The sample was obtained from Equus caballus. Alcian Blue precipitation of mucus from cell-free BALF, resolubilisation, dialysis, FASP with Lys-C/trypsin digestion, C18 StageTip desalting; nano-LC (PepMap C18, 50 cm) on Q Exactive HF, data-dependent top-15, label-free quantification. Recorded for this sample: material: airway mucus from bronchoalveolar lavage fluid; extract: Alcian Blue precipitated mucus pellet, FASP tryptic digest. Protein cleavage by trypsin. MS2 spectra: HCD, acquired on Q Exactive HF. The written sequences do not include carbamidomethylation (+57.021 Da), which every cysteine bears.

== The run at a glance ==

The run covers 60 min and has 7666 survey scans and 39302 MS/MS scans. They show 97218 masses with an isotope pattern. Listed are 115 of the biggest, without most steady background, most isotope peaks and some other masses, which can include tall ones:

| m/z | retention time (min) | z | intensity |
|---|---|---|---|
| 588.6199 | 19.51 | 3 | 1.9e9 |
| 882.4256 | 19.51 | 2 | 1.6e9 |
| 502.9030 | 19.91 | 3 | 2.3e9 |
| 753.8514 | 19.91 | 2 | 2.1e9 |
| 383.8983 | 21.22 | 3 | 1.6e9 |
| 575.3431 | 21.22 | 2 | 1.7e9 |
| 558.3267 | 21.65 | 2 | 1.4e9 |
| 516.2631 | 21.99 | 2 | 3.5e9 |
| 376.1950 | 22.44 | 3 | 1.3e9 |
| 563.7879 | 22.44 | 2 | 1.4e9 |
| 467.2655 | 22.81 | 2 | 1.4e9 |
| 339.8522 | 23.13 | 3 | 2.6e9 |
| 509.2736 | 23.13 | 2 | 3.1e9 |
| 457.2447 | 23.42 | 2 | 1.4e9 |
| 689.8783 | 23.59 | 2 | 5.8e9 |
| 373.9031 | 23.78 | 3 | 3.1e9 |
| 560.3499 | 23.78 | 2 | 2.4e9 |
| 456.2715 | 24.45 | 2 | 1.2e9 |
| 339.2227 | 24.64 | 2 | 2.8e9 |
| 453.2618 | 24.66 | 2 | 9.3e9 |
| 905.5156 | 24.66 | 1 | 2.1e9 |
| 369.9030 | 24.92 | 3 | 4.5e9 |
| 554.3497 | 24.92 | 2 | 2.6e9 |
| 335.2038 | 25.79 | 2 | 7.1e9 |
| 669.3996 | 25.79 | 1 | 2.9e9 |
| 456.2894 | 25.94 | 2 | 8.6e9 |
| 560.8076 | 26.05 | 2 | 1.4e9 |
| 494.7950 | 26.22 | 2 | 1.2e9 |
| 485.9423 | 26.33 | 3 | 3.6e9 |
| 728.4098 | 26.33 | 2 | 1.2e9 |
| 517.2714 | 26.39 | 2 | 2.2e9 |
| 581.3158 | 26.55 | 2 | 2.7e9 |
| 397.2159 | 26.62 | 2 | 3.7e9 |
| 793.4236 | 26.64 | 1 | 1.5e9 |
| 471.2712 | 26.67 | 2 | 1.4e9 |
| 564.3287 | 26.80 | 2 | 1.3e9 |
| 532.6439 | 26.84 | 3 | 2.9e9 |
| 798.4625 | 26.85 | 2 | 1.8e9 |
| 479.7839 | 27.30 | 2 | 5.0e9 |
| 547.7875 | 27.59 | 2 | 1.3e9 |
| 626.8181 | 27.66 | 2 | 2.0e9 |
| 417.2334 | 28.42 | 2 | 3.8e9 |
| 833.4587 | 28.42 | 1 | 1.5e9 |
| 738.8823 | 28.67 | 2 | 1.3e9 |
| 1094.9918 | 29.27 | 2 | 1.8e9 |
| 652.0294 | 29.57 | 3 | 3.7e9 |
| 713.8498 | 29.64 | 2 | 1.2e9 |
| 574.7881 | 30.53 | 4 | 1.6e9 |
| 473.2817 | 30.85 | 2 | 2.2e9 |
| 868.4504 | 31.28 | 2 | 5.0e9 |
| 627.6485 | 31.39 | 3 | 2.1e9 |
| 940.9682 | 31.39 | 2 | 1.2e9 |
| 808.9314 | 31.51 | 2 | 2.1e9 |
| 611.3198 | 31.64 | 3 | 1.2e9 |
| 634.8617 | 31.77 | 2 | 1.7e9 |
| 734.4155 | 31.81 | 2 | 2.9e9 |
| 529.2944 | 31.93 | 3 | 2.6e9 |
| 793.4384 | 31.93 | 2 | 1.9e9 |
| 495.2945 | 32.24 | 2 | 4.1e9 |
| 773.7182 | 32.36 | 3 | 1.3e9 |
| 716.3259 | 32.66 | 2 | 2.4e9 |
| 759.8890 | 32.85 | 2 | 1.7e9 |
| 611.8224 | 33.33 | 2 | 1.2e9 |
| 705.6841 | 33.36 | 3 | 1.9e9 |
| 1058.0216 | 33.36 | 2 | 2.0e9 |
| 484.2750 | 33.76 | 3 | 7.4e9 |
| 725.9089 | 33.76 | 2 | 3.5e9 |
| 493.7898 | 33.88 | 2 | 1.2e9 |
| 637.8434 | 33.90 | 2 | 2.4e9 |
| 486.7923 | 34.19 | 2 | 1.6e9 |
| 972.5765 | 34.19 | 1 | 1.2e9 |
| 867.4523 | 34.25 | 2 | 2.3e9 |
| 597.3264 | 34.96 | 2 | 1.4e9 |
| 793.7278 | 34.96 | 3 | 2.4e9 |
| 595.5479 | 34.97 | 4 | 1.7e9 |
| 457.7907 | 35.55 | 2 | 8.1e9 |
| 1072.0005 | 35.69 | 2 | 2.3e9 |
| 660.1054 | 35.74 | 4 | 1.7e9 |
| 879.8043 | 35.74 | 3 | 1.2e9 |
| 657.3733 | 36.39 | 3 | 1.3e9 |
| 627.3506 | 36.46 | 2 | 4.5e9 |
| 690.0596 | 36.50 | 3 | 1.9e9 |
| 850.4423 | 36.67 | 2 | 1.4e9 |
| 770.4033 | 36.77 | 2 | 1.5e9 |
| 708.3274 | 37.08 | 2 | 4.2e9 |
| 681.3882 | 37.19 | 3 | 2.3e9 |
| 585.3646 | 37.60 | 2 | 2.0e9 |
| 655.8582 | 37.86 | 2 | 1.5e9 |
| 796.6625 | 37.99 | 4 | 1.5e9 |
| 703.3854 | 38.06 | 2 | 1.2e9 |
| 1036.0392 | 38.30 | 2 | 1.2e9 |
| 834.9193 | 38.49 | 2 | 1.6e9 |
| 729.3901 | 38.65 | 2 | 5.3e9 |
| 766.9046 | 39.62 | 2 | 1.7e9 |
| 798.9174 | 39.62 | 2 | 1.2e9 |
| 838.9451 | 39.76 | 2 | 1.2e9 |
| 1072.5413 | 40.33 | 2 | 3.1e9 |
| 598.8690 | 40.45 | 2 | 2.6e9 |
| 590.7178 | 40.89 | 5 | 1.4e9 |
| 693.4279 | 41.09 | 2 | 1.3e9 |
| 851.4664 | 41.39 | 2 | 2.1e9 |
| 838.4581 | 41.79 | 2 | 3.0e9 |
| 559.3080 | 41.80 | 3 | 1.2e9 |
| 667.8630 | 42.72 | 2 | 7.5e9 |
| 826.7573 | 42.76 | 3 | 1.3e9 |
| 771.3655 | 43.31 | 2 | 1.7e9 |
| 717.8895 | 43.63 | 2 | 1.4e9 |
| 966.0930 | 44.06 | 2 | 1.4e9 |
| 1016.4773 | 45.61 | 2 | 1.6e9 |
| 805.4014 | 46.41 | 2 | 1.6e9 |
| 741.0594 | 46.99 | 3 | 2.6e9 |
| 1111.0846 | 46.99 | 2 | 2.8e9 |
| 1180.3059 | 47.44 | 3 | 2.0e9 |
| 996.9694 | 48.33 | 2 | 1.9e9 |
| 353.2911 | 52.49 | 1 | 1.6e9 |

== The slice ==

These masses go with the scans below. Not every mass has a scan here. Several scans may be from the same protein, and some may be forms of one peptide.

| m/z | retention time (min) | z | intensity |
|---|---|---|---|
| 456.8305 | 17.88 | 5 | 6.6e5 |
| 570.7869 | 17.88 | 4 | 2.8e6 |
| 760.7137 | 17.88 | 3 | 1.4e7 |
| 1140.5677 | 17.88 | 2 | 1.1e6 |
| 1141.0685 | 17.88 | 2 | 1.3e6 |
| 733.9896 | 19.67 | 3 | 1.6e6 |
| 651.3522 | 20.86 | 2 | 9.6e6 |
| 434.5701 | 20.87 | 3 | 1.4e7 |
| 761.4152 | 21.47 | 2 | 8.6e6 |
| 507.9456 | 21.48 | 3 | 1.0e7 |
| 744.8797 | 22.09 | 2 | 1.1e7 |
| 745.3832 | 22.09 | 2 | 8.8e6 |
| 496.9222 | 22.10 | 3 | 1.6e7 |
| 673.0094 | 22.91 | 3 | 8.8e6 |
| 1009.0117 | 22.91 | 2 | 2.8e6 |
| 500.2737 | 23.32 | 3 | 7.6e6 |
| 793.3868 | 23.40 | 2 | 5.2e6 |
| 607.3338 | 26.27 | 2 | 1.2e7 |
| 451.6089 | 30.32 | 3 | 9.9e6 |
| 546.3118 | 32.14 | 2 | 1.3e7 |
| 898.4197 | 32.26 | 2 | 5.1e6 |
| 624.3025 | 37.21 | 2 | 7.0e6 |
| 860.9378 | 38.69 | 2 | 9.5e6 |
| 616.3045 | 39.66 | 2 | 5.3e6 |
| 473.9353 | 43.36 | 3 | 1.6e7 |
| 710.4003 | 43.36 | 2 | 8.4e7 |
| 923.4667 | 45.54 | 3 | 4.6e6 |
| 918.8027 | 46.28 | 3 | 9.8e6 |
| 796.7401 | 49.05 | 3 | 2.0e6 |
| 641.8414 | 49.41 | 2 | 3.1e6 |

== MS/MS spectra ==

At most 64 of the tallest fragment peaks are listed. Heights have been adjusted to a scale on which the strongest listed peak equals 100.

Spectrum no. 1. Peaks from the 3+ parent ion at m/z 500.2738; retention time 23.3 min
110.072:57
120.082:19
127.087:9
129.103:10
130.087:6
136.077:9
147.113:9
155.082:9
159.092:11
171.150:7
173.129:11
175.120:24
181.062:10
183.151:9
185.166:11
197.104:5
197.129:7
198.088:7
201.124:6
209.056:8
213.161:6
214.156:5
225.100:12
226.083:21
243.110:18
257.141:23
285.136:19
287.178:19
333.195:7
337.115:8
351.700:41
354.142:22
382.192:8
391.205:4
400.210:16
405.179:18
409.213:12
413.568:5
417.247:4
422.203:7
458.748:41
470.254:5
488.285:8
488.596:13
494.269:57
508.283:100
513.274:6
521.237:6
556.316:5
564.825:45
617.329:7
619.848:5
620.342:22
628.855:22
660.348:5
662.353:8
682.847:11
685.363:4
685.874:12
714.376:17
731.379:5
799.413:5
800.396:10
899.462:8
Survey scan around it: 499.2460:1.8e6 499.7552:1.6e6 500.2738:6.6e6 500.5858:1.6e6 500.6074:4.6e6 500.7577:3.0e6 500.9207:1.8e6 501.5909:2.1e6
Proposed peptides: {"QNQIVVDELRER": 0.99}
Fragment assignments: {"y1": 175.120, "y4++": 287.178, "y5++": 351.700, "y6++": 409.213, "y7++": 458.748, "y8++": 508.283, "y9++": 564.825, "y10++": 628.855, "y11++": 685.874, "b2": 243.110, "y5-NH3": 685.363, "y6-H2O": 799.413, "y6-NH3": 800.396, "y6-H2O++": 400.210, "y7-NH3": 899.462, "y10-H2O++": 619.848, "y10-NH3++": 620.342, "b2-H2O": 225.100, "b2-NH3": 226.083, "b3-NH3": 354.142, "prec-H2O+++": 494.269, "internal IV-CO": 185.166, "internal IV": 213.161}

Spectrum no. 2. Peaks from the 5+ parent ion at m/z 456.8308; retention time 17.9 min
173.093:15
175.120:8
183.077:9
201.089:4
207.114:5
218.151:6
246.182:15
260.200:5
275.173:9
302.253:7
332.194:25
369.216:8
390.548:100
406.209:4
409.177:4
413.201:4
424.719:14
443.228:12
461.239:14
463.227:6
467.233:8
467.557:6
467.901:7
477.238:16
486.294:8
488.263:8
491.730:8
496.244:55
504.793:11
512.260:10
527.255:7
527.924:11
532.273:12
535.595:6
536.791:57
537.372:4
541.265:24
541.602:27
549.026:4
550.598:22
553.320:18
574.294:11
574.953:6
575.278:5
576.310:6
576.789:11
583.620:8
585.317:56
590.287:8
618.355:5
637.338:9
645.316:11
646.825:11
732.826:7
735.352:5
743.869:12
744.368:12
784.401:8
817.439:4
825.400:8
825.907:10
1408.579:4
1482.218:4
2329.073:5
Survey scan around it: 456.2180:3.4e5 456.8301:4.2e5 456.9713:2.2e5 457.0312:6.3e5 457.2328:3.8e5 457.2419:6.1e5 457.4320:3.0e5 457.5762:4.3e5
Proposed peptides: {"SSRPIQDSHGNLHGYVAEGGAK": 0.99}
Fragment assignments: {"y2": 218.151, "y3": 275.173, "y4": 332.194, "y5": 461.239, "y6": 532.273, "b7": 784.401, "b11++": 590.287, "b12++": 646.825, "b13+++": 477.238, "b14++": 743.869, "b14+++": 496.244, "b15++": 825.400, "b15+++": 550.598, "b16+++": 583.620, "y5-H2O": 443.228, "b14-NH3++": 735.352, "internal PIQDS": 541.265, "b14++ isotope": 744.368, "b15++ isotope": 825.907}

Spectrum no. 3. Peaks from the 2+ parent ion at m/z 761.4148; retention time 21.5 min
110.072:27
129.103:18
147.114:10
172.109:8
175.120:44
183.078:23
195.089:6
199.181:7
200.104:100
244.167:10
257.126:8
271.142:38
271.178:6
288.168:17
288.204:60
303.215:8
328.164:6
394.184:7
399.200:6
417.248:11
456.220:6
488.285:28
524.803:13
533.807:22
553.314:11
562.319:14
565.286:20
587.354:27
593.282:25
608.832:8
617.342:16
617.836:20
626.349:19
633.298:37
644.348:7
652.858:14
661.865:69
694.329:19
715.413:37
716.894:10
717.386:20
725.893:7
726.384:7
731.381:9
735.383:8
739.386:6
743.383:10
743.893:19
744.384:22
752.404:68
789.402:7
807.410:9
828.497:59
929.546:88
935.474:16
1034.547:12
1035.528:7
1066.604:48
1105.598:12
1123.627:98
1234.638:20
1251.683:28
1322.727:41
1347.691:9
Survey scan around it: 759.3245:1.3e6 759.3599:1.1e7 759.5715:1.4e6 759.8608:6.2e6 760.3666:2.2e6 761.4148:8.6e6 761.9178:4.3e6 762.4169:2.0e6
Proposed peptides: {"AQAQGHTLQVAELR": 0.99}
Fragment assignments: {"y1": 175.120, "y2": 288.204, "y3": 417.248, "y4": 488.285, "y5": 587.354, "y6": 715.413, "y7": 828.497, "y8": 929.546, "y9": 1066.604, "y9++": 533.807, "y10": 1123.627, "y10++": 562.319, "y11": 1251.683, "y11++": 626.349, "y12": 1322.727, "y12++": 661.865, "y13++": 725.893, "b2": 200.104, "b3": 271.142, "b4": 399.200, "b5": 456.220, "b6": 593.282, "b7": 694.329, "b8": 807.410, "b9": 935.474, "b10": 1034.547, "y2-NH3": 271.178, "y9-H2O++": 524.803, "y10-H2O++": 553.314, "y11-H2O++": 617.342, "y11-NH3++": 617.836, "y12-H2O++": 652.858, "y13-H2O++": 716.894, "y13-NH3++": 717.386, "b2-NH3": 183.078, "b8-H2O": 789.402, "a2": 172.109, "a6": 565.286, "prec-H2O++": 752.404, "internal GH": 195.089, "internal AQG": 257.126, "internal QAQ": 328.164, "internal AQGH": 394.184, "imm H": 110.072}

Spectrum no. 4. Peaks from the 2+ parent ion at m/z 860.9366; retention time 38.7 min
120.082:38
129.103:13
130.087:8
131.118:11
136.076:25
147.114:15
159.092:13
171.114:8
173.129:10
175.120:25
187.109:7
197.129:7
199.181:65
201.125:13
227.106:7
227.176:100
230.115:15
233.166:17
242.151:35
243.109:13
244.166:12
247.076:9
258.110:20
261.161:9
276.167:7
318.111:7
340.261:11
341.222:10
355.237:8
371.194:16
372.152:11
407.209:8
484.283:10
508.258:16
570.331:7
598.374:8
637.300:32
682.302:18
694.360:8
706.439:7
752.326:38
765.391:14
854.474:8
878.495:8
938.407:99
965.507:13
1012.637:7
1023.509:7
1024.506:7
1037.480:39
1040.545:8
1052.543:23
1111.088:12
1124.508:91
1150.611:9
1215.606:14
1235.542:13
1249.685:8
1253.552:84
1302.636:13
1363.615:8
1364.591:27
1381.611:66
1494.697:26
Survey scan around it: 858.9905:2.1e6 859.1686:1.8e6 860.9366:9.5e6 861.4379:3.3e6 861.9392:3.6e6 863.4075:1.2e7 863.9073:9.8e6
Proposed peptides: {"LLIQESVWDETMTR": 0.99}
Fragment assignments: {"y1": 175.120, "y2": 276.167, "y3": 407.209, "y4": 508.258, "y5": 637.300, "y6": 752.326, "y7": 938.407, "y8": 1037.480, "y9": 1124.508, "y10": 1253.552, "y11": 1381.611, "y12": 1494.697, "b2": 227.176, "b3": 340.261, "y10-H2O": 1235.542, "y11-NH3": 1364.591, "y11-H2O++": 682.302, "a2": 199.181, "internal SV": 187.109, "internal QE-CO": 230.115, "internal IQ": 242.151, "internal QE": 258.110, "internal LIQ": 355.237, "internal IQE": 371.194, "imm W": 159.092}

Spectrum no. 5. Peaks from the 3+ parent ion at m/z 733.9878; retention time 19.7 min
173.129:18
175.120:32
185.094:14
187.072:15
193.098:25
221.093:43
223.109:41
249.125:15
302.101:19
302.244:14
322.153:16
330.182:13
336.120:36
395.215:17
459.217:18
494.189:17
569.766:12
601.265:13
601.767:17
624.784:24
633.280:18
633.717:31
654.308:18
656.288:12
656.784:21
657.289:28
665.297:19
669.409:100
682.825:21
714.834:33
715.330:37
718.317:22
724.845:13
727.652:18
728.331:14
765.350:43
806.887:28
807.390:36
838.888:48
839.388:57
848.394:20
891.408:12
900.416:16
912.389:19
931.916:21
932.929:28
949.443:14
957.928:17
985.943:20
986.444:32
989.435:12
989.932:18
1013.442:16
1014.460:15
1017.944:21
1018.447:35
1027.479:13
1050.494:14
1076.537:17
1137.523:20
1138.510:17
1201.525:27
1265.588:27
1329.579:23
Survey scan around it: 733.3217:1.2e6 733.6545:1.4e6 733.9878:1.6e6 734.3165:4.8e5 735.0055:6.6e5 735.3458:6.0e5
Proposed peptides: {"YGDGEFTVQSTTGHCVHM[Oxidation]R at M+2": 0.99}
Fragment assignments: {"y1": 175.120, "y2": 322.153, "y3": 459.217, "y5": 718.317, "y7": 912.389, "y8": 1013.442, "y10": 1201.525, "y10++": 601.265, "y11": 1329.579, "y11++": 665.297, "y12++": 714.834, "y13++": 765.350, "y14++": 838.888, "y16++": 931.916, "y17++": 989.435, "y18++": 1017.944, "b2": 221.093, "b3": 336.120, "y3-CH4SO": 395.215, "y7-CH4SO": 848.394, "y8-CH4SO": 949.443, "y9-CH4SO": 1050.494, "y10-CH4SO": 1137.523, "y11-CH4SO": 1265.588, "y11-H2O++": 656.288, "y11-NH3++": 656.784, "y12-CH4SO++": 682.825, "y14-CH4SO++": 806.887, "y18-CH4SO++": 985.943, "a2": 193.098, "prec-NH3+++": 727.652, "internal DGE": 302.101, "y10++ isotope": 601.767, "y11-NH3++ isotope": 657.289, "y12++ isotope": 715.330, "y14-CH4SO++ isotope": 807.390, "y14++ isotope": 839.388, "y18-CH4SO++ isotope": 986.444, "y17++ isotope": 989.932, "y18++ isotope": 1018.447}

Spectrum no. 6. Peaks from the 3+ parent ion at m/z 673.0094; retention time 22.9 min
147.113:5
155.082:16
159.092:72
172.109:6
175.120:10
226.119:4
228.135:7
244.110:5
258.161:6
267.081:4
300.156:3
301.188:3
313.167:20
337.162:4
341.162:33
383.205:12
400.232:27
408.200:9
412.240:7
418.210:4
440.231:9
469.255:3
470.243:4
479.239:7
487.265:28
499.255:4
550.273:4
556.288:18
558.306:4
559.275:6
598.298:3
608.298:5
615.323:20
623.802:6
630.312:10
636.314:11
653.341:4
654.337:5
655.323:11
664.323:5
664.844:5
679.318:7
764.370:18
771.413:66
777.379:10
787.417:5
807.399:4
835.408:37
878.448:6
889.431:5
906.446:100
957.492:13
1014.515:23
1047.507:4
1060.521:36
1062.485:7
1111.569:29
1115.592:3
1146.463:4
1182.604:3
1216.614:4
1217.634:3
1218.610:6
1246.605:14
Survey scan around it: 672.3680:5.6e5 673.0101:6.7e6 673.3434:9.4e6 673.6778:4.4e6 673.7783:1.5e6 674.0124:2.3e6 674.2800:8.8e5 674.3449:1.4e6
Proposed peptides: {"GAVEAAHQAAPGWVGQSPGAR": 0.99}
Fragment assignments: {"y1": 175.120, "y4": 400.232, "y5": 487.265, "y6": 615.323, "y8": 771.413, "y9": 957.492, "y10": 1014.515, "y11": 1111.569, "y11++": 556.288, "y12": 1182.604, "b3": 228.135, "b6": 499.255, "b7": 636.314, "b8": 764.370, "b9": 835.408, "b9++": 418.210, "b10": 906.446, "b12": 1060.521, "b13": 1246.605, "b13++": 623.802, "y4-NH3": 383.205, "y5-H2O": 469.255, "y5-NH3": 470.243, "y6-NH3": 598.298, "y7-H2O": 654.337, "y7-NH3": 655.323, "a10": 878.448, "a13": 1218.610, "internal PG": 155.082, "internal APG": 226.119, "internal GW": 244.110, "internal AVE": 300.156, "internal AHQ": 337.162, "internal PGW": 341.162, "internal AAHQ": 408.200, "internal PGWV": 440.231, "imm W": 159.092}

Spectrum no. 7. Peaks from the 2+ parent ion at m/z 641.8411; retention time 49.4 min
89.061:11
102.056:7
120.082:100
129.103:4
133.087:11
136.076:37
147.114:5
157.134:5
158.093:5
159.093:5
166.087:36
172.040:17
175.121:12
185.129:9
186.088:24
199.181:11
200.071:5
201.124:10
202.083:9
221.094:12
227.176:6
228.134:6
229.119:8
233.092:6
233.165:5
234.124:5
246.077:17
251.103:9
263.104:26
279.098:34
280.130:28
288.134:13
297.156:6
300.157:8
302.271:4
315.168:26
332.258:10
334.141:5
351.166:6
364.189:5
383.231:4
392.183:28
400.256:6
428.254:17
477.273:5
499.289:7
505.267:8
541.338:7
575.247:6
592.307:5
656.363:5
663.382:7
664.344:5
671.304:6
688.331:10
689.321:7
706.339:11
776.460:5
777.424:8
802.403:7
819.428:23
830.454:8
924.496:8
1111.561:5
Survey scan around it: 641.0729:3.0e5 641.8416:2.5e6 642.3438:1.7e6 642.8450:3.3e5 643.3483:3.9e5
Proposed peptides: {"YDIISNILANF": 0.99}
Fragment assignments: {"y1": 166.087, "y2": 280.130, "y3": 351.166, "b2": 279.098, "b3": 392.183, "b4": 505.267, "b6": 706.339, "b7": 819.428, "y2-NH3": 263.104, "y3-NH3": 334.141, "b6-H2O": 688.331, "b6-NH3": 689.321, "b7-NH3": 802.403, "a2": 251.103, "a3": 364.189, "a4": 477.273, "internal LA-CO": 157.134, "internal AN-CO": 158.093, "internal LA": 185.129, "internal AN": 186.088, "internal II-CO": 199.181, "internal IS": 201.124, "internal SN": 202.083, "internal II": 227.176, "internal NI": 228.134, "internal DI": 229.119, "internal ISN-H2O": 297.156, "internal ISN": 315.168, "internal IISN": 428.254, "imm F": 120.082, "imm Y": 136.076}

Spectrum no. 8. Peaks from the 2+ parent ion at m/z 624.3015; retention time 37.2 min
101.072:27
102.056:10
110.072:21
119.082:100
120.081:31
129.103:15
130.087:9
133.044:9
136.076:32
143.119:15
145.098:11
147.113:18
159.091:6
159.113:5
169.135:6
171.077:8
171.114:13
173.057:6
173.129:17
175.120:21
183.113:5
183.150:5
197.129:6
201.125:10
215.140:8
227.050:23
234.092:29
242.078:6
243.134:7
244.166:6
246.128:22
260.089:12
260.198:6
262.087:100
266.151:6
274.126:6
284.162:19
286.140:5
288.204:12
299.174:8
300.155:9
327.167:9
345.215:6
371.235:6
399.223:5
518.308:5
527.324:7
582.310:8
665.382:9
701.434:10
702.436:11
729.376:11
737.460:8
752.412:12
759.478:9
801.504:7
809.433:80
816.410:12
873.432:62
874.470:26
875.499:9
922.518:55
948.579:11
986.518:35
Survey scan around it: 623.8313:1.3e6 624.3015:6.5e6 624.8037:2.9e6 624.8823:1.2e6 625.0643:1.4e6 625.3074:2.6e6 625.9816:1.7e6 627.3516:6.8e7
Proposed peptides: {"TCIGSFFM[Oxidation]LR": 0.99}
Fragment assignments: {"y1": 175.120, "y2": 288.204, "y4": 582.310, "y5": 729.376, "y6": 816.410, "y7": 873.432, "y8": 986.518, "b2": 262.087, "y4-CH4SO": 518.308, "y5-CH4SO": 665.382, "y6-CH4SO": 752.412, "y7-CH4SO": 809.433, "y8-CH4SO": 922.518, "a2": 234.092, "imm F": 120.081, "imm C(cam)": 133.044}

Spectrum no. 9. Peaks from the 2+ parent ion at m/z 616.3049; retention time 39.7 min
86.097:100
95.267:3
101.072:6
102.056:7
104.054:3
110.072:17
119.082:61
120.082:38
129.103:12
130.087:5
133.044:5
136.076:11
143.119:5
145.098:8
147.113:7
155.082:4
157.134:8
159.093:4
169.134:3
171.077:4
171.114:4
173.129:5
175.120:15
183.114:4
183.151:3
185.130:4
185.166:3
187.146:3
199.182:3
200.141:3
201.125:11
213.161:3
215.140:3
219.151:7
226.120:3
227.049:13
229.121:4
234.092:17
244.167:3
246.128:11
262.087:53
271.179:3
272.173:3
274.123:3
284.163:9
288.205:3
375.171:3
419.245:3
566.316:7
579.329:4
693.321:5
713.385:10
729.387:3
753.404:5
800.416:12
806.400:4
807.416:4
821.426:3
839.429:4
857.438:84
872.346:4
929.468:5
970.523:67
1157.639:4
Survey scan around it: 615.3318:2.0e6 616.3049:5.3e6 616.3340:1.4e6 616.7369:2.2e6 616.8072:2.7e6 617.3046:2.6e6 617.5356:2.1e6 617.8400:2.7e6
Relative to scan 8, the neutral mass is about 15.99 Da lighter. Recurring here: scan 8's b2, y1 and y2. Moved by the same mass: that scan's y4 to 566.316, y5 to 713.385, y6 to 800.416, y7 to 857.438, y8 to 970.523.
Proposed peptides: {"TCIGSFFMLR": 0.99}
Fragment assignments: {"y1": 175.120, "y2": 288.205, "y3": 419.245, "y4": 566.316, "y5": 713.385, "y6": 800.416, "y7": 857.438, "y8": 970.523, "b2": 262.087, "b3": 375.171, "y2-NH3": 271.179, "y7-H2O": 839.429, "a2": 234.092, "internal IG-CO": 143.119, "internal IG": 171.114, "internal CI-CO": 246.128, "internal CI": 274.123, "imm L/I": 86.097, "imm M": 104.054, "imm F": 120.082, "imm C(cam)": 133.044}

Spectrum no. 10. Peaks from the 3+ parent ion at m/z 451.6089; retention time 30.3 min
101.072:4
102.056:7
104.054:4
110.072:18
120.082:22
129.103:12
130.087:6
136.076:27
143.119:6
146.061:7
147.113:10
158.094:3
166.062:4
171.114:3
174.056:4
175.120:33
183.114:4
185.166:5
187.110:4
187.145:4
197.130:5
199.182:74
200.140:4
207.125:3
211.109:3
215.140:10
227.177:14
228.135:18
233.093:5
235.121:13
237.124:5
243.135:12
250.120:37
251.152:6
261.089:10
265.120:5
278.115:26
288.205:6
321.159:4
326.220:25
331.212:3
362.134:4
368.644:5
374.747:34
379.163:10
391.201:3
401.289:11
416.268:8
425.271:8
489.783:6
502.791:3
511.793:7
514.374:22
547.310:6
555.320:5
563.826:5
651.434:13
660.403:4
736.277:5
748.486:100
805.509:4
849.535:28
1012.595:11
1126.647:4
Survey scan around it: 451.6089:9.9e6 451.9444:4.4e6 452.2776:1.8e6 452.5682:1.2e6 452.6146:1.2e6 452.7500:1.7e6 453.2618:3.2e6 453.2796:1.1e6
Proposed peptides: {"IINYTPHLLLR": 0.99}
Fragment assignments: {"y1": 175.120, "y2": 288.205, "y3": 401.289, "y4": 514.374, "y5": 651.434, "y5++": 326.220, "y6": 748.486, "y6++": 374.747, "y7": 849.535, "y7++": 425.271, "y8": 1012.595, "y9": 1126.647, "y9++": 563.826, "b2": 227.177, "y1-NH3": 158.094, "y7-H2O++": 416.268, "a2": 199.182, "internal IN-CO": 200.140, "internal PH-CO": 207.125, "internal IN": 228.135, "internal PH": 235.121, "internal YT-CO": 237.124, "internal NY-CO": 250.120, "internal HL": 251.152, "internal YT": 265.120, "internal NY": 278.115, "internal NYT": 379.163, "internal INY": 391.201, "imm H": 110.072, "imm Y": 136.076}

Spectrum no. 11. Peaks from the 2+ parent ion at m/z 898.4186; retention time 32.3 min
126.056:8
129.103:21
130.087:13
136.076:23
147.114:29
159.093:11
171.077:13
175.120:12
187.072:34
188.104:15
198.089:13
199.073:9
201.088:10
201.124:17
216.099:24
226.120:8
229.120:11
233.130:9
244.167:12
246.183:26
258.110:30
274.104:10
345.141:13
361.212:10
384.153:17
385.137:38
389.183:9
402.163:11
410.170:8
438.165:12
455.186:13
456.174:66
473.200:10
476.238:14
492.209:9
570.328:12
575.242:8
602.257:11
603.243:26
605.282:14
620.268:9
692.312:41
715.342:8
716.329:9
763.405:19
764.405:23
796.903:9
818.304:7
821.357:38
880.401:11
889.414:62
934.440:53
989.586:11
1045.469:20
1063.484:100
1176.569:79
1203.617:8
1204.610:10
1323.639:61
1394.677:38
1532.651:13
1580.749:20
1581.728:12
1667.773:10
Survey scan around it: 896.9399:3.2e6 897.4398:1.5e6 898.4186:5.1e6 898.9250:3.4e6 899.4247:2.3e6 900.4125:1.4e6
Proposed peptides: {"QSGEAFIELESEDDVK": 0.99}
Fragment assignments: {"y1": 147.114, "y2": 246.183, "y3": 361.212, "y4": 476.238, "y5": 605.282, "y6": 692.312, "y7": 821.357, "y8": 934.440, "y9": 1063.484, "y10": 1176.569, "y11": 1323.639, "y12": 1394.677, "y14": 1580.749, "y15": 1667.773, "b2": 216.099, "b4": 402.163, "b5": 473.200, "b6": 620.268, "y1-H2O": 129.103, "y1-NH3": 130.087, "y9-H2O": 1045.469, "b2-H2O": 198.089, "b2-NH3": 199.073, "b4-H2O": 384.153, "b4-NH3": 385.137, "b5-H2O": 455.186, "b5-NH3": 456.174, "b6-H2O": 602.257, "b6-NH3": 603.243, "b7-H2O": 715.342, "b7-NH3": 716.329, "b14-H2O": 1532.651, "a2": 188.104, "prec-H2O++": 889.414, "internal GE": 187.072, "internal EA": 201.088, "internal GEA": 258.110, "internal SGE": 274.104, "internal SGEA": 345.141}

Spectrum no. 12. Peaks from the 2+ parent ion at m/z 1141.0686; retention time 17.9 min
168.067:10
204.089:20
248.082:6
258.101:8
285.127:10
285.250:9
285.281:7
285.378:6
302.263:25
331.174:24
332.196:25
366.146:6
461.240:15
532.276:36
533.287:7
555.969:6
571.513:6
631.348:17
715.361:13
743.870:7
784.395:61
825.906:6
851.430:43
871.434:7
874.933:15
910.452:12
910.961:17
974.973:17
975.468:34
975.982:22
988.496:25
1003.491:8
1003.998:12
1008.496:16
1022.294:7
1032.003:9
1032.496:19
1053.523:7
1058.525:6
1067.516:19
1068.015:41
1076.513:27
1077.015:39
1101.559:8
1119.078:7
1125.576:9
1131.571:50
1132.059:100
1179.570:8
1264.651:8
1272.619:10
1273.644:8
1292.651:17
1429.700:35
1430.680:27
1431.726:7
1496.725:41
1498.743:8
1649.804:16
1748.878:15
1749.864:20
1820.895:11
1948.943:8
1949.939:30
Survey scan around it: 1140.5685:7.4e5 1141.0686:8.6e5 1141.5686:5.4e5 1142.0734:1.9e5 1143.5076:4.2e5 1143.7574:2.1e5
Proposed peptides: {"SSRPIQDSHGNLHGYVAEGGAK at M+1": 0.99}
Fragment assignments: {"y4": 332.196, "y5": 461.240, "y6": 532.276, "y7": 631.348, "y9": 851.430, "y10": 988.496, "y11": 1101.559, "y13": 1272.619, "y15": 1496.725, "y19": 1949.939, "y19++": 975.468, "y20++": 1053.523, "b3": 331.174, "b7": 784.395, "b8": 871.434, "b9": 1008.496, "b11": 1179.570, "b12": 1292.651, "b13": 1429.700, "b13++": 715.361, "b14++": 743.870, "b15": 1649.804, "b16": 1748.878, "b16++": 874.933, "b17++": 910.452, "b18": 1948.943, "b18++": 974.973, "b19++": 1003.491, "b20++": 1032.003, "b21++": 1067.516, "b21-H2O++": 1058.525, "a12": 1264.651, "prec-H2O++": 1131.571, "prec-NH3++": 1132.059, "b17++ isotope": 910.961, "b19++ isotope": 1003.998, "b20++ isotope": 1032.496, "b21++ isotope": 1068.015}

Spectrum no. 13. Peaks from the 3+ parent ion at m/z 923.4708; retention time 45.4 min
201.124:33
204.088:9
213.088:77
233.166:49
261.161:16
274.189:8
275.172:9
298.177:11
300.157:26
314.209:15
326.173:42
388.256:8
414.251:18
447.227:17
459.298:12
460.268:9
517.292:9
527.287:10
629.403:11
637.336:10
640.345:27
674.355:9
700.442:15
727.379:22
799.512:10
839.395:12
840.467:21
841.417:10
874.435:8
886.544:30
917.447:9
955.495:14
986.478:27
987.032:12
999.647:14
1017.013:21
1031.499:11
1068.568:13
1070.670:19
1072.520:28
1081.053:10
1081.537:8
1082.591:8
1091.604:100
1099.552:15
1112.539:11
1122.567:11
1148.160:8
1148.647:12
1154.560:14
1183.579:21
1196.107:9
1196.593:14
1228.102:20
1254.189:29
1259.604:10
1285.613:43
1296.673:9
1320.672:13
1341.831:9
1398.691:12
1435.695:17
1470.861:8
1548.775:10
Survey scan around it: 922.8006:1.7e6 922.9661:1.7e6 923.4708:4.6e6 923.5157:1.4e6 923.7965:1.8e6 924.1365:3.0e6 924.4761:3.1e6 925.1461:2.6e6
Proposed peptides: {"SLIFM[Oxidation]QWGQLLDHDLDLSPEPAAR": 0.99}
Fragment assignments: {"y4": 414.251, "y6": 640.345, "y7": 727.379, "y8": 840.467, "y9": 955.495, "y10": 1068.568, "y12": 1320.672, "y13": 1435.695, "y14": 1548.775, "y18++": 1017.013, "y19++": 1081.053, "y20++": 1154.560, "y21++": 1228.102, "b2": 201.124, "b3": 314.209, "y19-NH3++": 1072.520, "y20-CH4SO++": 1122.567, "y21-CH4SO++": 1196.107, "prec-H2O+++": 917.447, "internal LSP": 298.177}

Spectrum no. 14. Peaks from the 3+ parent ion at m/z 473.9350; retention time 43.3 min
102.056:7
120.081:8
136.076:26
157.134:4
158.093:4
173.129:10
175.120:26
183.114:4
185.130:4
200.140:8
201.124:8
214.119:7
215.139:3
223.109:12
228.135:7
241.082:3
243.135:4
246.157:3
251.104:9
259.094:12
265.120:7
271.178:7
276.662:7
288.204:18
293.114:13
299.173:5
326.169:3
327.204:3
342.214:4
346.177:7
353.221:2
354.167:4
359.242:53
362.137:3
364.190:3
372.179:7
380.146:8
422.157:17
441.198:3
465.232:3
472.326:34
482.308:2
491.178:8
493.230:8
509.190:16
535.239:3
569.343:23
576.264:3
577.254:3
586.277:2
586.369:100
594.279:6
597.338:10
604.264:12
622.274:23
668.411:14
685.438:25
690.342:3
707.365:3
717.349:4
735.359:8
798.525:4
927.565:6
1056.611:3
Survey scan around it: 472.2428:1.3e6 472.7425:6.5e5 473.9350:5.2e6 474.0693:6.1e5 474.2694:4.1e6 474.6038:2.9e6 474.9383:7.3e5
Proposed peptides: {"LSYEEIVNLALR": 0.99}
Fragment assignments: {"y1": 175.120, "y2": 288.204, "y3": 359.242, "y4": 472.326, "y5": 586.369, "y6": 685.438, "y7": 798.525, "y8": 927.565, "y9": 1056.611, "b2": 201.124, "b3": 364.190, "b4": 493.230, "b5": 622.274, "b6": 735.359, "y1-NH3": 158.093, "y2-NH3": 271.178, "y3-NH3": 342.214, "y5-NH3": 569.343, "y6-NH3": 668.411, "b2-H2O": 183.114, "b3-H2O": 346.177, "b5-H2O": 604.264, "b6-H2O": 717.349, "a2": 173.129, "a5": 594.279, "a6": 707.365, "internal LA-CO": 157.134, "internal LA": 185.130, "internal NL-CO": 200.140, "internal VN": 214.119, "internal EI-CO": 215.139, "internal SY-CO": 223.109, "internal NL": 228.135, "internal EE-H2O": 241.082, "internal EI": 243.135, "internal SY": 251.104, "internal EE": 259.094, "internal YE-CO": 265.120, "internal YE": 293.114, "internal NLA": 299.173, "internal IVN": 327.204, "internal EEI-H2O": 354.167, "internal SYE-H2O": 362.137, "internal EEI": 372.179, "internal SYE": 380.146, "internal YEE": 422.157, "internal SYEE": 509.190, "internal YEEI": 535.239, "imm E": 102.056, "imm Y": 136.076}

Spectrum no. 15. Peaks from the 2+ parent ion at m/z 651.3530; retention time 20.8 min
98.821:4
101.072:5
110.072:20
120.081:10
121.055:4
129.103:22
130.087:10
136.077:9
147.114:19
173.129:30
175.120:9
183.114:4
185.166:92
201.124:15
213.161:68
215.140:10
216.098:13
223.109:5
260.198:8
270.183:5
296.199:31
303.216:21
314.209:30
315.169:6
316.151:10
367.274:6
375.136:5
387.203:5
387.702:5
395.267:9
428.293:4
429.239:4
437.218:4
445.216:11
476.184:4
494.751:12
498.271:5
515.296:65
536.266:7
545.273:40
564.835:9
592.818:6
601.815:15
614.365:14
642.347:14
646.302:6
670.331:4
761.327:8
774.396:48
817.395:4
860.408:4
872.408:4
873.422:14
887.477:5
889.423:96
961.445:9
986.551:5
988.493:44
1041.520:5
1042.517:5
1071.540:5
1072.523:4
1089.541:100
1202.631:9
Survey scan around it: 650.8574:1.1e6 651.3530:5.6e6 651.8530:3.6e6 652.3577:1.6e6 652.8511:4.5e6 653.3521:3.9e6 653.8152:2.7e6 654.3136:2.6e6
Proposed peptides: {"VLTVDCVPDRK": 0.99}
Fragment assignments: {"y1": 147.114, "y2": 303.216, "y4": 515.296, "y5": 614.365, "y6": 774.396, "y6++": 387.702, "y7": 889.423, "y7++": 445.216, "y8": 988.493, "y8++": 494.751, "y9": 1089.541, "y9++": 545.273, "y10": 1202.631, "y10++": 601.815, "b2": 213.161, "b3": 314.209, "y1-H2O": 129.103, "y1-NH3": 130.087, "y4-NH3": 498.271, "y9-H2O": 1071.540, "y9-NH3": 1072.523, "y9-H2O++": 536.266, "b3-H2O": 296.199, "b4-H2O": 395.267, "b6-H2O": 670.331, "a2": 185.166, "prec-H2O++": 642.347, "internal TV-CO": 173.129, "internal TV-H2O": 183.114, "internal TV": 201.124, "internal LT": 215.140, "internal TVD": 316.151, "internal VDC": 375.136, "internal LTVD": 429.239, "internal TVDC": 476.184}

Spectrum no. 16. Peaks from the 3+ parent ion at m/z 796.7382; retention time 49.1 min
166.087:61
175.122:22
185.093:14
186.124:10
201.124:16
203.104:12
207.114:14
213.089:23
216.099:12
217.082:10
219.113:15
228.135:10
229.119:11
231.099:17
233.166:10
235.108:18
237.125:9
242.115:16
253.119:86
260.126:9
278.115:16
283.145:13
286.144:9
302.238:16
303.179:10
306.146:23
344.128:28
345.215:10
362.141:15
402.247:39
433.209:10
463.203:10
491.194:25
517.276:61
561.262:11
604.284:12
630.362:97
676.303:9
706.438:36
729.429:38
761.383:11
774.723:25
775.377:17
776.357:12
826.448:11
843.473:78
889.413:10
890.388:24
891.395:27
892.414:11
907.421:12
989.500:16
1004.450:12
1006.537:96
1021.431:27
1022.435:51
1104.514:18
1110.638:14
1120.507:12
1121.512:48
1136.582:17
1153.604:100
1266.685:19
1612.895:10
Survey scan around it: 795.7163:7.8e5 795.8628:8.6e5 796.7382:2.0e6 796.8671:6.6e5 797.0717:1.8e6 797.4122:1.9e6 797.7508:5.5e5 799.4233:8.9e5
Proposed peptides: {"ETMFLDGLNTLFYNVLDVQR": 0.99}
Fragment assignments: {"y1": 175.122, "y2": 303.179, "y3": 402.247, "y4": 517.276, "y5": 630.362, "y6": 729.429, "y7": 843.473, "y8": 1006.537, "y9": 1153.604, "y10": 1266.685, "y14++": 826.448, "b2": 231.099, "b3": 362.141, "b8": 907.421, "y8-NH3": 989.500, "y9-NH3": 1136.582, "b2-H2O": 213.089, "b3-H2O": 344.128, "b4-H2O": 491.194, "b5-H2O": 604.284, "b8-H2O": 889.413, "b9-NH3": 1004.450, "b10-H2O": 1104.514, "a2": 203.104, "internal LD-CO": 201.124, "internal NT": 216.099, "internal LN": 228.135, "internal LD": 229.119, "internal YN": 278.115, "internal FLDG": 433.209}

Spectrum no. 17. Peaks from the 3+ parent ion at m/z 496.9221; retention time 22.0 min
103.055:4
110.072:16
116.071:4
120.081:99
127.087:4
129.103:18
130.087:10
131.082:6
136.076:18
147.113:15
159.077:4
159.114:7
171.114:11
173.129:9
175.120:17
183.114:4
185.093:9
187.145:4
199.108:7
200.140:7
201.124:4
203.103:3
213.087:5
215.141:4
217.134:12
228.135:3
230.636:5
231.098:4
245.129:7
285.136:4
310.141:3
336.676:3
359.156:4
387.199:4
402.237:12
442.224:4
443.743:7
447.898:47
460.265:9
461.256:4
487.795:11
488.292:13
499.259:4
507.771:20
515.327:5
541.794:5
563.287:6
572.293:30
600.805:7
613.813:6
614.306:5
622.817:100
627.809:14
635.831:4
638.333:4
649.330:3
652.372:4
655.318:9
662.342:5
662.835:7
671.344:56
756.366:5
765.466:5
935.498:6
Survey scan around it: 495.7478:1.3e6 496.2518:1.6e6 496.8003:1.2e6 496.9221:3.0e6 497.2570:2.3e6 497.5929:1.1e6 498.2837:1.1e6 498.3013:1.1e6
Proposed peptides: {"FPTEQLTPDRER": 0.99}
Fragment assignments: {"y1": 175.120, "y3": 460.265, "y3++": 230.636, "y5++": 336.676, "y6++": 387.199, "y7++": 443.743, "y8++": 507.771, "y9++": 572.293, "y10++": 622.817, "y11++": 671.344, "y11+++": 447.898, "b2": 245.129, "y5-NH3": 655.318, "y6-NH3": 756.366, "y8-NH3++": 499.259, "y9-H2O++": 563.287, "y10-H2O++": 613.813, "y10-NH3++": 614.306, "y11-H2O++": 662.342, "y11-NH3++": 662.835, "a2": 217.134, "internal PT-CO": 171.114, "internal PD-CO": 185.093, "internal LT-CO": 187.145, "internal PT": 199.108, "internal TE-CO": 203.103, "internal PD": 213.087, "internal LT": 215.141, "internal TE": 231.098, "internal TEQ": 359.156, "imm F": 120.081}

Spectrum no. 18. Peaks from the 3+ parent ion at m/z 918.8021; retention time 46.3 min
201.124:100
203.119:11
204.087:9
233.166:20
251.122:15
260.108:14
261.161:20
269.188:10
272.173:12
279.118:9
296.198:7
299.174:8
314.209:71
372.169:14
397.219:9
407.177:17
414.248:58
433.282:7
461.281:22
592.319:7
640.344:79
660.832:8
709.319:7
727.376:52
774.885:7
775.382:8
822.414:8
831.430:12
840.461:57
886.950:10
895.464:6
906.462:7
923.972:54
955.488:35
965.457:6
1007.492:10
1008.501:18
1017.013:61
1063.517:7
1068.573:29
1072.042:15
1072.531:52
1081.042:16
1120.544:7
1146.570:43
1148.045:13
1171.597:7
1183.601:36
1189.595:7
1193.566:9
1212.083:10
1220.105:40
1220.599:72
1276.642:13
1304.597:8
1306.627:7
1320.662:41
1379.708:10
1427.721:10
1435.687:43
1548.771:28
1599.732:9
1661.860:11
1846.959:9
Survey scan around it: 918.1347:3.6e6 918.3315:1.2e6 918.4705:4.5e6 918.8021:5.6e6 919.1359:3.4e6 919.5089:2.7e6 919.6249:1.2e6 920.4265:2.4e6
Proposed peptides: {"SLIFMQWGQLLDHDLDLSPEPAAR at M+2": 0.99}
Fragment assignments: {"y4": 414.248, "y6": 640.344, "y7": 727.376, "y8": 840.461, "y9": 955.488, "y10": 1068.573, "y11": 1183.601, "y12": 1320.662, "y12++": 660.832, "y13": 1435.687, "y14": 1548.771, "y14++": 774.885, "y15": 1661.860, "y15++": 831.430, "y16++": 895.464, "y17++": 923.972, "y18++": 1017.013, "y19++": 1081.042, "y20++": 1146.570, "y21++": 1220.105, "y22++": 1276.642, "b2": 201.124, "b3": 314.209, "b4": 461.281, "b5": 592.319, "b7": 906.462, "y4-NH3": 397.219, "y16-NH3++": 886.950, "y18-NH3++": 1008.501, "y19-H2O++": 1072.042, "y19-NH3++": 1072.531, "b3-H2O": 296.198, "a4": 433.282, "internal IF-CO": 233.166, "internal FM-CO": 251.122, "internal MQ": 260.108, "internal IF": 261.161, "internal FM": 279.118, "internal GQL": 299.174, "internal QWG": 372.169, "internal FMQ": 407.177, "y14++ isotope": 775.382, "y21++ isotope": 1220.599}

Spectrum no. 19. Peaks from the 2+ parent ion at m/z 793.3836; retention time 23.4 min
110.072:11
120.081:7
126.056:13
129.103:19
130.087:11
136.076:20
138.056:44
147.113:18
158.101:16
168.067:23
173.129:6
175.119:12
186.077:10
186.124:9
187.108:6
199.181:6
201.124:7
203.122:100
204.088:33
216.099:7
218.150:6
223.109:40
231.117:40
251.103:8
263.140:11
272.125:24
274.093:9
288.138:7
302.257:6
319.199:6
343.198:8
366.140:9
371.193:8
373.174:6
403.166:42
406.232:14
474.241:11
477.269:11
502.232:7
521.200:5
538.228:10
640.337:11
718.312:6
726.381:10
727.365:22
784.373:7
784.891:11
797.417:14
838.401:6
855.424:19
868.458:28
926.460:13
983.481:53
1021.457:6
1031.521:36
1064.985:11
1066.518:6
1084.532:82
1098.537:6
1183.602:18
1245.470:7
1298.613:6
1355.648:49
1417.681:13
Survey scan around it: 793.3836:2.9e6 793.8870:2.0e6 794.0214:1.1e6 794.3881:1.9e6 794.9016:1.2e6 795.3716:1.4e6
Proposed peptides: {"MVGDVTGAQSYASTAK": 0.99}
Fragment assignments: {"y1": 147.113, "y2": 218.150, "y3": 319.199, "y4": 406.232, "y5": 477.269, "y6": 640.337, "y7": 727.365, "y8": 855.424, "y9": 926.460, "y10": 983.481, "y11": 1084.532, "y12": 1183.602, "y14": 1355.648, "b2": 231.117, "b3": 288.138, "b4": 403.166, "b5": 502.232, "y1-H2O": 129.103, "y1-NH3": 130.087, "y2-NH3": 201.124, "y8-NH3": 838.401, "y11-H2O": 1066.518, "a2": 203.122, "a5": 474.241, "prec-H2O++": 784.373, "internal QS": 216.099, "internal SY-CO": 223.109, "internal SY": 251.103, "internal VGD": 272.125, "internal VGDV": 371.193, "internal GDVT": 373.174, "imm Y": 136.076}

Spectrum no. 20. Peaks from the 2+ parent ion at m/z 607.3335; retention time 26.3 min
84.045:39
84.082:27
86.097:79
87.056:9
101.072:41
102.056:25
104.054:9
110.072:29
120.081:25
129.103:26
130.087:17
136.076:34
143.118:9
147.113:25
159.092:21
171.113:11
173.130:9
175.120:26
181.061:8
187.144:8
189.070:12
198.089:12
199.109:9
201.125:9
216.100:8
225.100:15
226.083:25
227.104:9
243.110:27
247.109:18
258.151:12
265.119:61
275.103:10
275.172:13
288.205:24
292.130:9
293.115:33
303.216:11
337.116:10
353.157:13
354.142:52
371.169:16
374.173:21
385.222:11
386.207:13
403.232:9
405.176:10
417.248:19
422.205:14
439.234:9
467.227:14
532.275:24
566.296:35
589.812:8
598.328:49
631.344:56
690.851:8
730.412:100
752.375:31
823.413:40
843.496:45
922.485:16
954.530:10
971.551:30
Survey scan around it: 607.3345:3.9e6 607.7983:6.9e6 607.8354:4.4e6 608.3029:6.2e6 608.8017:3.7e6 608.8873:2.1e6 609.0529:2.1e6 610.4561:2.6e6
Proposed peptides: {"QNQIVVDELR": 0.99}
Fragment assignments: {"y1": 175.120, "y2": 288.205, "y3": 417.248, "y4": 532.275, "y5": 631.344, "y6": 730.412, "y7": 843.496, "y8": 971.551, "b2": 243.110, "b3": 371.169, "y8-NH3": 954.530, "b2-H2O": 225.100, "b2-NH3": 226.083, "b3-H2O": 353.157, "b3-NH3": 354.142, "b4-NH3": 467.227, "b5-NH3": 566.296, "a1": 101.072, "prec-H2O++": 598.328, "imm E-H2O": 84.045, "imm L/I": 86.097, "imm N": 87.056, "imm E": 102.056}

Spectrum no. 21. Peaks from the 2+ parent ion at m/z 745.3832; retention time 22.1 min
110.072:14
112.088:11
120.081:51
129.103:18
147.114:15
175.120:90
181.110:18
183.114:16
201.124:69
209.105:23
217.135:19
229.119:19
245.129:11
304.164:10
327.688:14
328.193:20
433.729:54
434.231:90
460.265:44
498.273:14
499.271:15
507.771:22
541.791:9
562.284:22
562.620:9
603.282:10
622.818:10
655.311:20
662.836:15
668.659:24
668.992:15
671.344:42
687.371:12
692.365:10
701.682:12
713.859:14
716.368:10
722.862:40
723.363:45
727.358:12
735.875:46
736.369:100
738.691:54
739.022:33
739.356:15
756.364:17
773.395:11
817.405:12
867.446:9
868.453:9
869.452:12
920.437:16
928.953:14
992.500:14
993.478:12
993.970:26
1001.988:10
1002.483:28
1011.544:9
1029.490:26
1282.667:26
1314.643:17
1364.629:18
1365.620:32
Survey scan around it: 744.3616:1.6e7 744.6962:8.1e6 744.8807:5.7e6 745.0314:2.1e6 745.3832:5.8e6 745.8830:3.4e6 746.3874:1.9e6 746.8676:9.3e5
Proposed peptides: {"FPTEQLTPDRER at M+1": 0.99}
Fragment assignments: {"y1": 175.120, "y2": 304.164, "y3": 460.265, "y6": 773.395, "y8++": 507.771, "y10++": 622.818, "y11++": 671.344, "b2": 245.129, "b5": 603.282, "b6": 716.368, "b7": 817.405, "b9": 1029.490, "b11": 1314.643, "y5-NH3": 655.311, "y6-NH3": 756.364, "y7-NH3": 869.452, "y11-NH3++": 662.836, "a2": 217.135, "prec-H2O++": 735.875, "prec-NH3++": 736.369, "imm R-NH3": 112.088, "imm F": 120.081}

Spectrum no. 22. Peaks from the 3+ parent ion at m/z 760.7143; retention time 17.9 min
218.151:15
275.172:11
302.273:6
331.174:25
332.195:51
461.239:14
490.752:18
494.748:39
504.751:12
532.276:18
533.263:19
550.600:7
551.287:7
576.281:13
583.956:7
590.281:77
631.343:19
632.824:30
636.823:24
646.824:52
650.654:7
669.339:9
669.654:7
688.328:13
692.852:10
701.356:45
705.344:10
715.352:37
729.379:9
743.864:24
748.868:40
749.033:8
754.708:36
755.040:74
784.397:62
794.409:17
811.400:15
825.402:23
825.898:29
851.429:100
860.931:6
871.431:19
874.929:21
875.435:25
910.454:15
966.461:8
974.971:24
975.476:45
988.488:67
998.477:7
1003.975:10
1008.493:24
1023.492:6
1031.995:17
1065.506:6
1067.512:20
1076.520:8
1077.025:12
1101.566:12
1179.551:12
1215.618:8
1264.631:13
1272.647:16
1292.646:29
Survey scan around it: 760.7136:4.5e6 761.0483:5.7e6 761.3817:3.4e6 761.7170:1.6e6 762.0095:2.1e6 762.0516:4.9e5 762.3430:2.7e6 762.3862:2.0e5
The same neutral mass as scan 2, in a different charge state and at about the same time. The peaks in common include scan 2's b12++, b14++, b15++, y2, y3, y4, y5 and y6.
Proposed peptides: {"SSRPIQDSHGNLHGYVAEGGAK": 0.99}
Fragment assignments: {"y2": 218.151, "y3": 275.172, "y4": 332.195, "y5": 461.239, "y6": 532.276, "y7": 631.343, "y8": 794.409, "y9": 851.429, "y10": 988.488, "y10++": 494.748, "y11": 1101.566, "y11++": 551.287, "y12": 1215.618, "y13": 1272.647, "y13++": 636.823, "y15++": 748.868, "y19++": 975.476, "y19+++": 650.654, "b3": 331.174, "b7": 784.397, "b8": 871.431, "b9": 1008.493, "b9++": 504.751, "b10": 1065.506, "b10++": 533.263, "b11": 1179.551, "b11++": 590.281, "b12": 1292.646, "b12++": 646.824, "b13++": 715.352, "b14++": 743.864, "b15++": 825.402, "b16++": 874.929, "b17++": 910.454, "b18++": 974.971, "b20++": 1031.995, "b21++": 1067.512, "b18-NH3++": 966.461, "prec-H2O+++": 754.708, "prec-NH3+++": 755.040, "b15++ isotope": 825.898, "b16++ isotope": 875.435}

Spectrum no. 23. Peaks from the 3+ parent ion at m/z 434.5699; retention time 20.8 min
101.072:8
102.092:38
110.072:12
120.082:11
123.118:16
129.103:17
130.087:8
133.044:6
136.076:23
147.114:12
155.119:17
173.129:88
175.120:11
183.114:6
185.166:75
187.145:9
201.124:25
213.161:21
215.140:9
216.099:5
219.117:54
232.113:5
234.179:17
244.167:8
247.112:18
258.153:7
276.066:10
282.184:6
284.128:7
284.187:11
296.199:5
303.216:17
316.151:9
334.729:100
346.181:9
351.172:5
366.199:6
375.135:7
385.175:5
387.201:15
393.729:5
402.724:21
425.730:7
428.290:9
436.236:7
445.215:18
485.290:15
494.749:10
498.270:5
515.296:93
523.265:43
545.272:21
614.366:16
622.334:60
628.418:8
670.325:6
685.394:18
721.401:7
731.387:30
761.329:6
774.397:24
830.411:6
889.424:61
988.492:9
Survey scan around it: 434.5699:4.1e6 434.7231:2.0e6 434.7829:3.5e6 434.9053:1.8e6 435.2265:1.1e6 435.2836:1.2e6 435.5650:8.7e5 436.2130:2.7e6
The same neutral mass as scan 15, in a different charge state and at about the same time. Recurring here: scan 15's y4, y5, y6, y7, y7++, y8, y8++ and y9++.
Proposed peptides: {"VLTVDCVPDRK": 0.99}
Fragment assignments: {"y1": 147.114, "y2": 303.216, "y4": 515.296, "y4++": 258.153, "y5": 614.366, "y6": 774.397, "y7": 889.424, "y7++": 445.215, "y8": 988.492, "y8++": 494.749, "y9++": 545.272, "b2": 213.161, "y1-H2O": 129.103, "y1-NH3": 130.087, "y4-NH3": 498.270, "b3-H2O": 296.199, "b6-H2O": 670.325, "a2": 185.166, "internal TVD": 316.151, "internal VDC": 375.135, "imm C(cam)": 133.044}

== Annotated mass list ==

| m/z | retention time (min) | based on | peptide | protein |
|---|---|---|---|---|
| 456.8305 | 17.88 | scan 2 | SSRPIQDSHGNLHGYVAEGGAK | ALDH16A1 |
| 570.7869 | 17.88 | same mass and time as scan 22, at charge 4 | SSRPIQDSHGNLHGYVAEGGAK | ALDH16A1 |
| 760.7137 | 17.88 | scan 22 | SSRPIQDSHGNLHGYVAEGGAK | ALDH16A1 |
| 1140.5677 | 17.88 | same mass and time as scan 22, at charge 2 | SSRPIQDSHGNLHGYVAEGGAK | ALDH16A1 |
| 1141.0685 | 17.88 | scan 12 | SSRPIQDSHGNLHGYVAEGGAK at M+1 | ALDH16A1 |
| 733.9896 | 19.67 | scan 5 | YGDGEFTVQSTTGHCVHM[Oxidation]R at M+2 | a variant or close relative of HNRNPH1 |
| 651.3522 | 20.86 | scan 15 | VLTVDCVPDRK | Uncharacterized protein (F6RP73) |
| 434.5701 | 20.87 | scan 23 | VLTVDCVPDRK | Uncharacterized protein (F6RP73) |
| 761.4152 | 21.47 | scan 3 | AQAQGHTLQVAELR | ALDH16A1 |
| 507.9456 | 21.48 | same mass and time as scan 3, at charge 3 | AQAQGHTLQVAELR | ALDH16A1 |
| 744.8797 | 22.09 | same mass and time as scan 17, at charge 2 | FPTEQLTPDRER | MPO |
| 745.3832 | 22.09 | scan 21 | FPTEQLTPDRER at M+1 | MPO |
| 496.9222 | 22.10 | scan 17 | FPTEQLTPDRER | MPO |
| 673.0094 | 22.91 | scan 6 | GAVEAAHQAAPGWVGQSPGAR | ALDH16A1 |
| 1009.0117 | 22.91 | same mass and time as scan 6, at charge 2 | GAVEAAHQAAPGWVGQSPGAR | ALDH16A1 |
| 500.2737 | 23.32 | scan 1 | QNQIVVDELRER | MPO |
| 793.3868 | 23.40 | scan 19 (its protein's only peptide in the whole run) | MVGDVTGAQSYASTAK | Interferon-induced transmembrane protein 1-like (A0A5F5PP62) (rests on one peptide) |
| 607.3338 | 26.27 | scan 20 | QNQIVVDELR | MPO |
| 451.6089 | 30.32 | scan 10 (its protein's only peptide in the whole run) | IINYTPHLLLR | MMP8 (rests on one peptide) |
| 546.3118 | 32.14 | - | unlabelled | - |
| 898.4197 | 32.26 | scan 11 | QSGEAFIELESEDDVK | a variant or close relative of HNRNPH1 |
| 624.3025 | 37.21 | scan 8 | TCIGSFFM[Oxidation]LR | Uncharacterized protein (F6RP73) |
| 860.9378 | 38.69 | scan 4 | LLIQESVWDETMTR | ALDH16A1 |
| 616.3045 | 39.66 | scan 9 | TCIGSFFMLR | Uncharacterized protein (F6RP73) |
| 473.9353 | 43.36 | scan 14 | LSYEEIVNLALR | Uncharacterized protein (F6RP73) |
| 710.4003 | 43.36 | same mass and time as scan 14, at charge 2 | LSYEEIVNLALR | Uncharacterized protein (F6RP73) |
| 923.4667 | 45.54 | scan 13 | SLIFM[Oxidation]QWGQLLDHDLDLSPEPAAR | MPO |
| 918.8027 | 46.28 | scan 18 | SLIFMQWGQLLDHDLDLSPEPAAR at M+2 | MPO |
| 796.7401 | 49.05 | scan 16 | ETMFLDGLNTLFYNVLDVQR | B4GALT1 |
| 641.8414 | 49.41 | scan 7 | YDIISNILANF | Uncharacterized protein (F6RP73) |

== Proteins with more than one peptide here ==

- Scans 1, 13, 17, 18, 20 and 21: 4 peptides of Myeloperoxidase (MPO, F7BZ88). These scans cover residues 211-246 and 534-545 of its 724 residues.
- Scans 2, 3, 4, 6, 12 and 22: 4 peptides of Aldehyde dehydrogenase family 16 member A1 (ALDH16A1, A0A9L0TI87). These scans cover residues 333-346, 567-588, 592-612 and 662-675 of its 826 residues.
- Scans 5 and 11: 2 peptides of Heterogeneous nuclear ribonucleoprotein H1 (HNRNPH1, F7C113) or of its close relatives.
- Scans 7, 8, 9, 14, 15 and 23: 4 peptides of Uncharacterized protein (LOC100064703, F6RP73). These scans cover residues 25-36, 97-106, 110-120 and 164-174 of its 174 residues.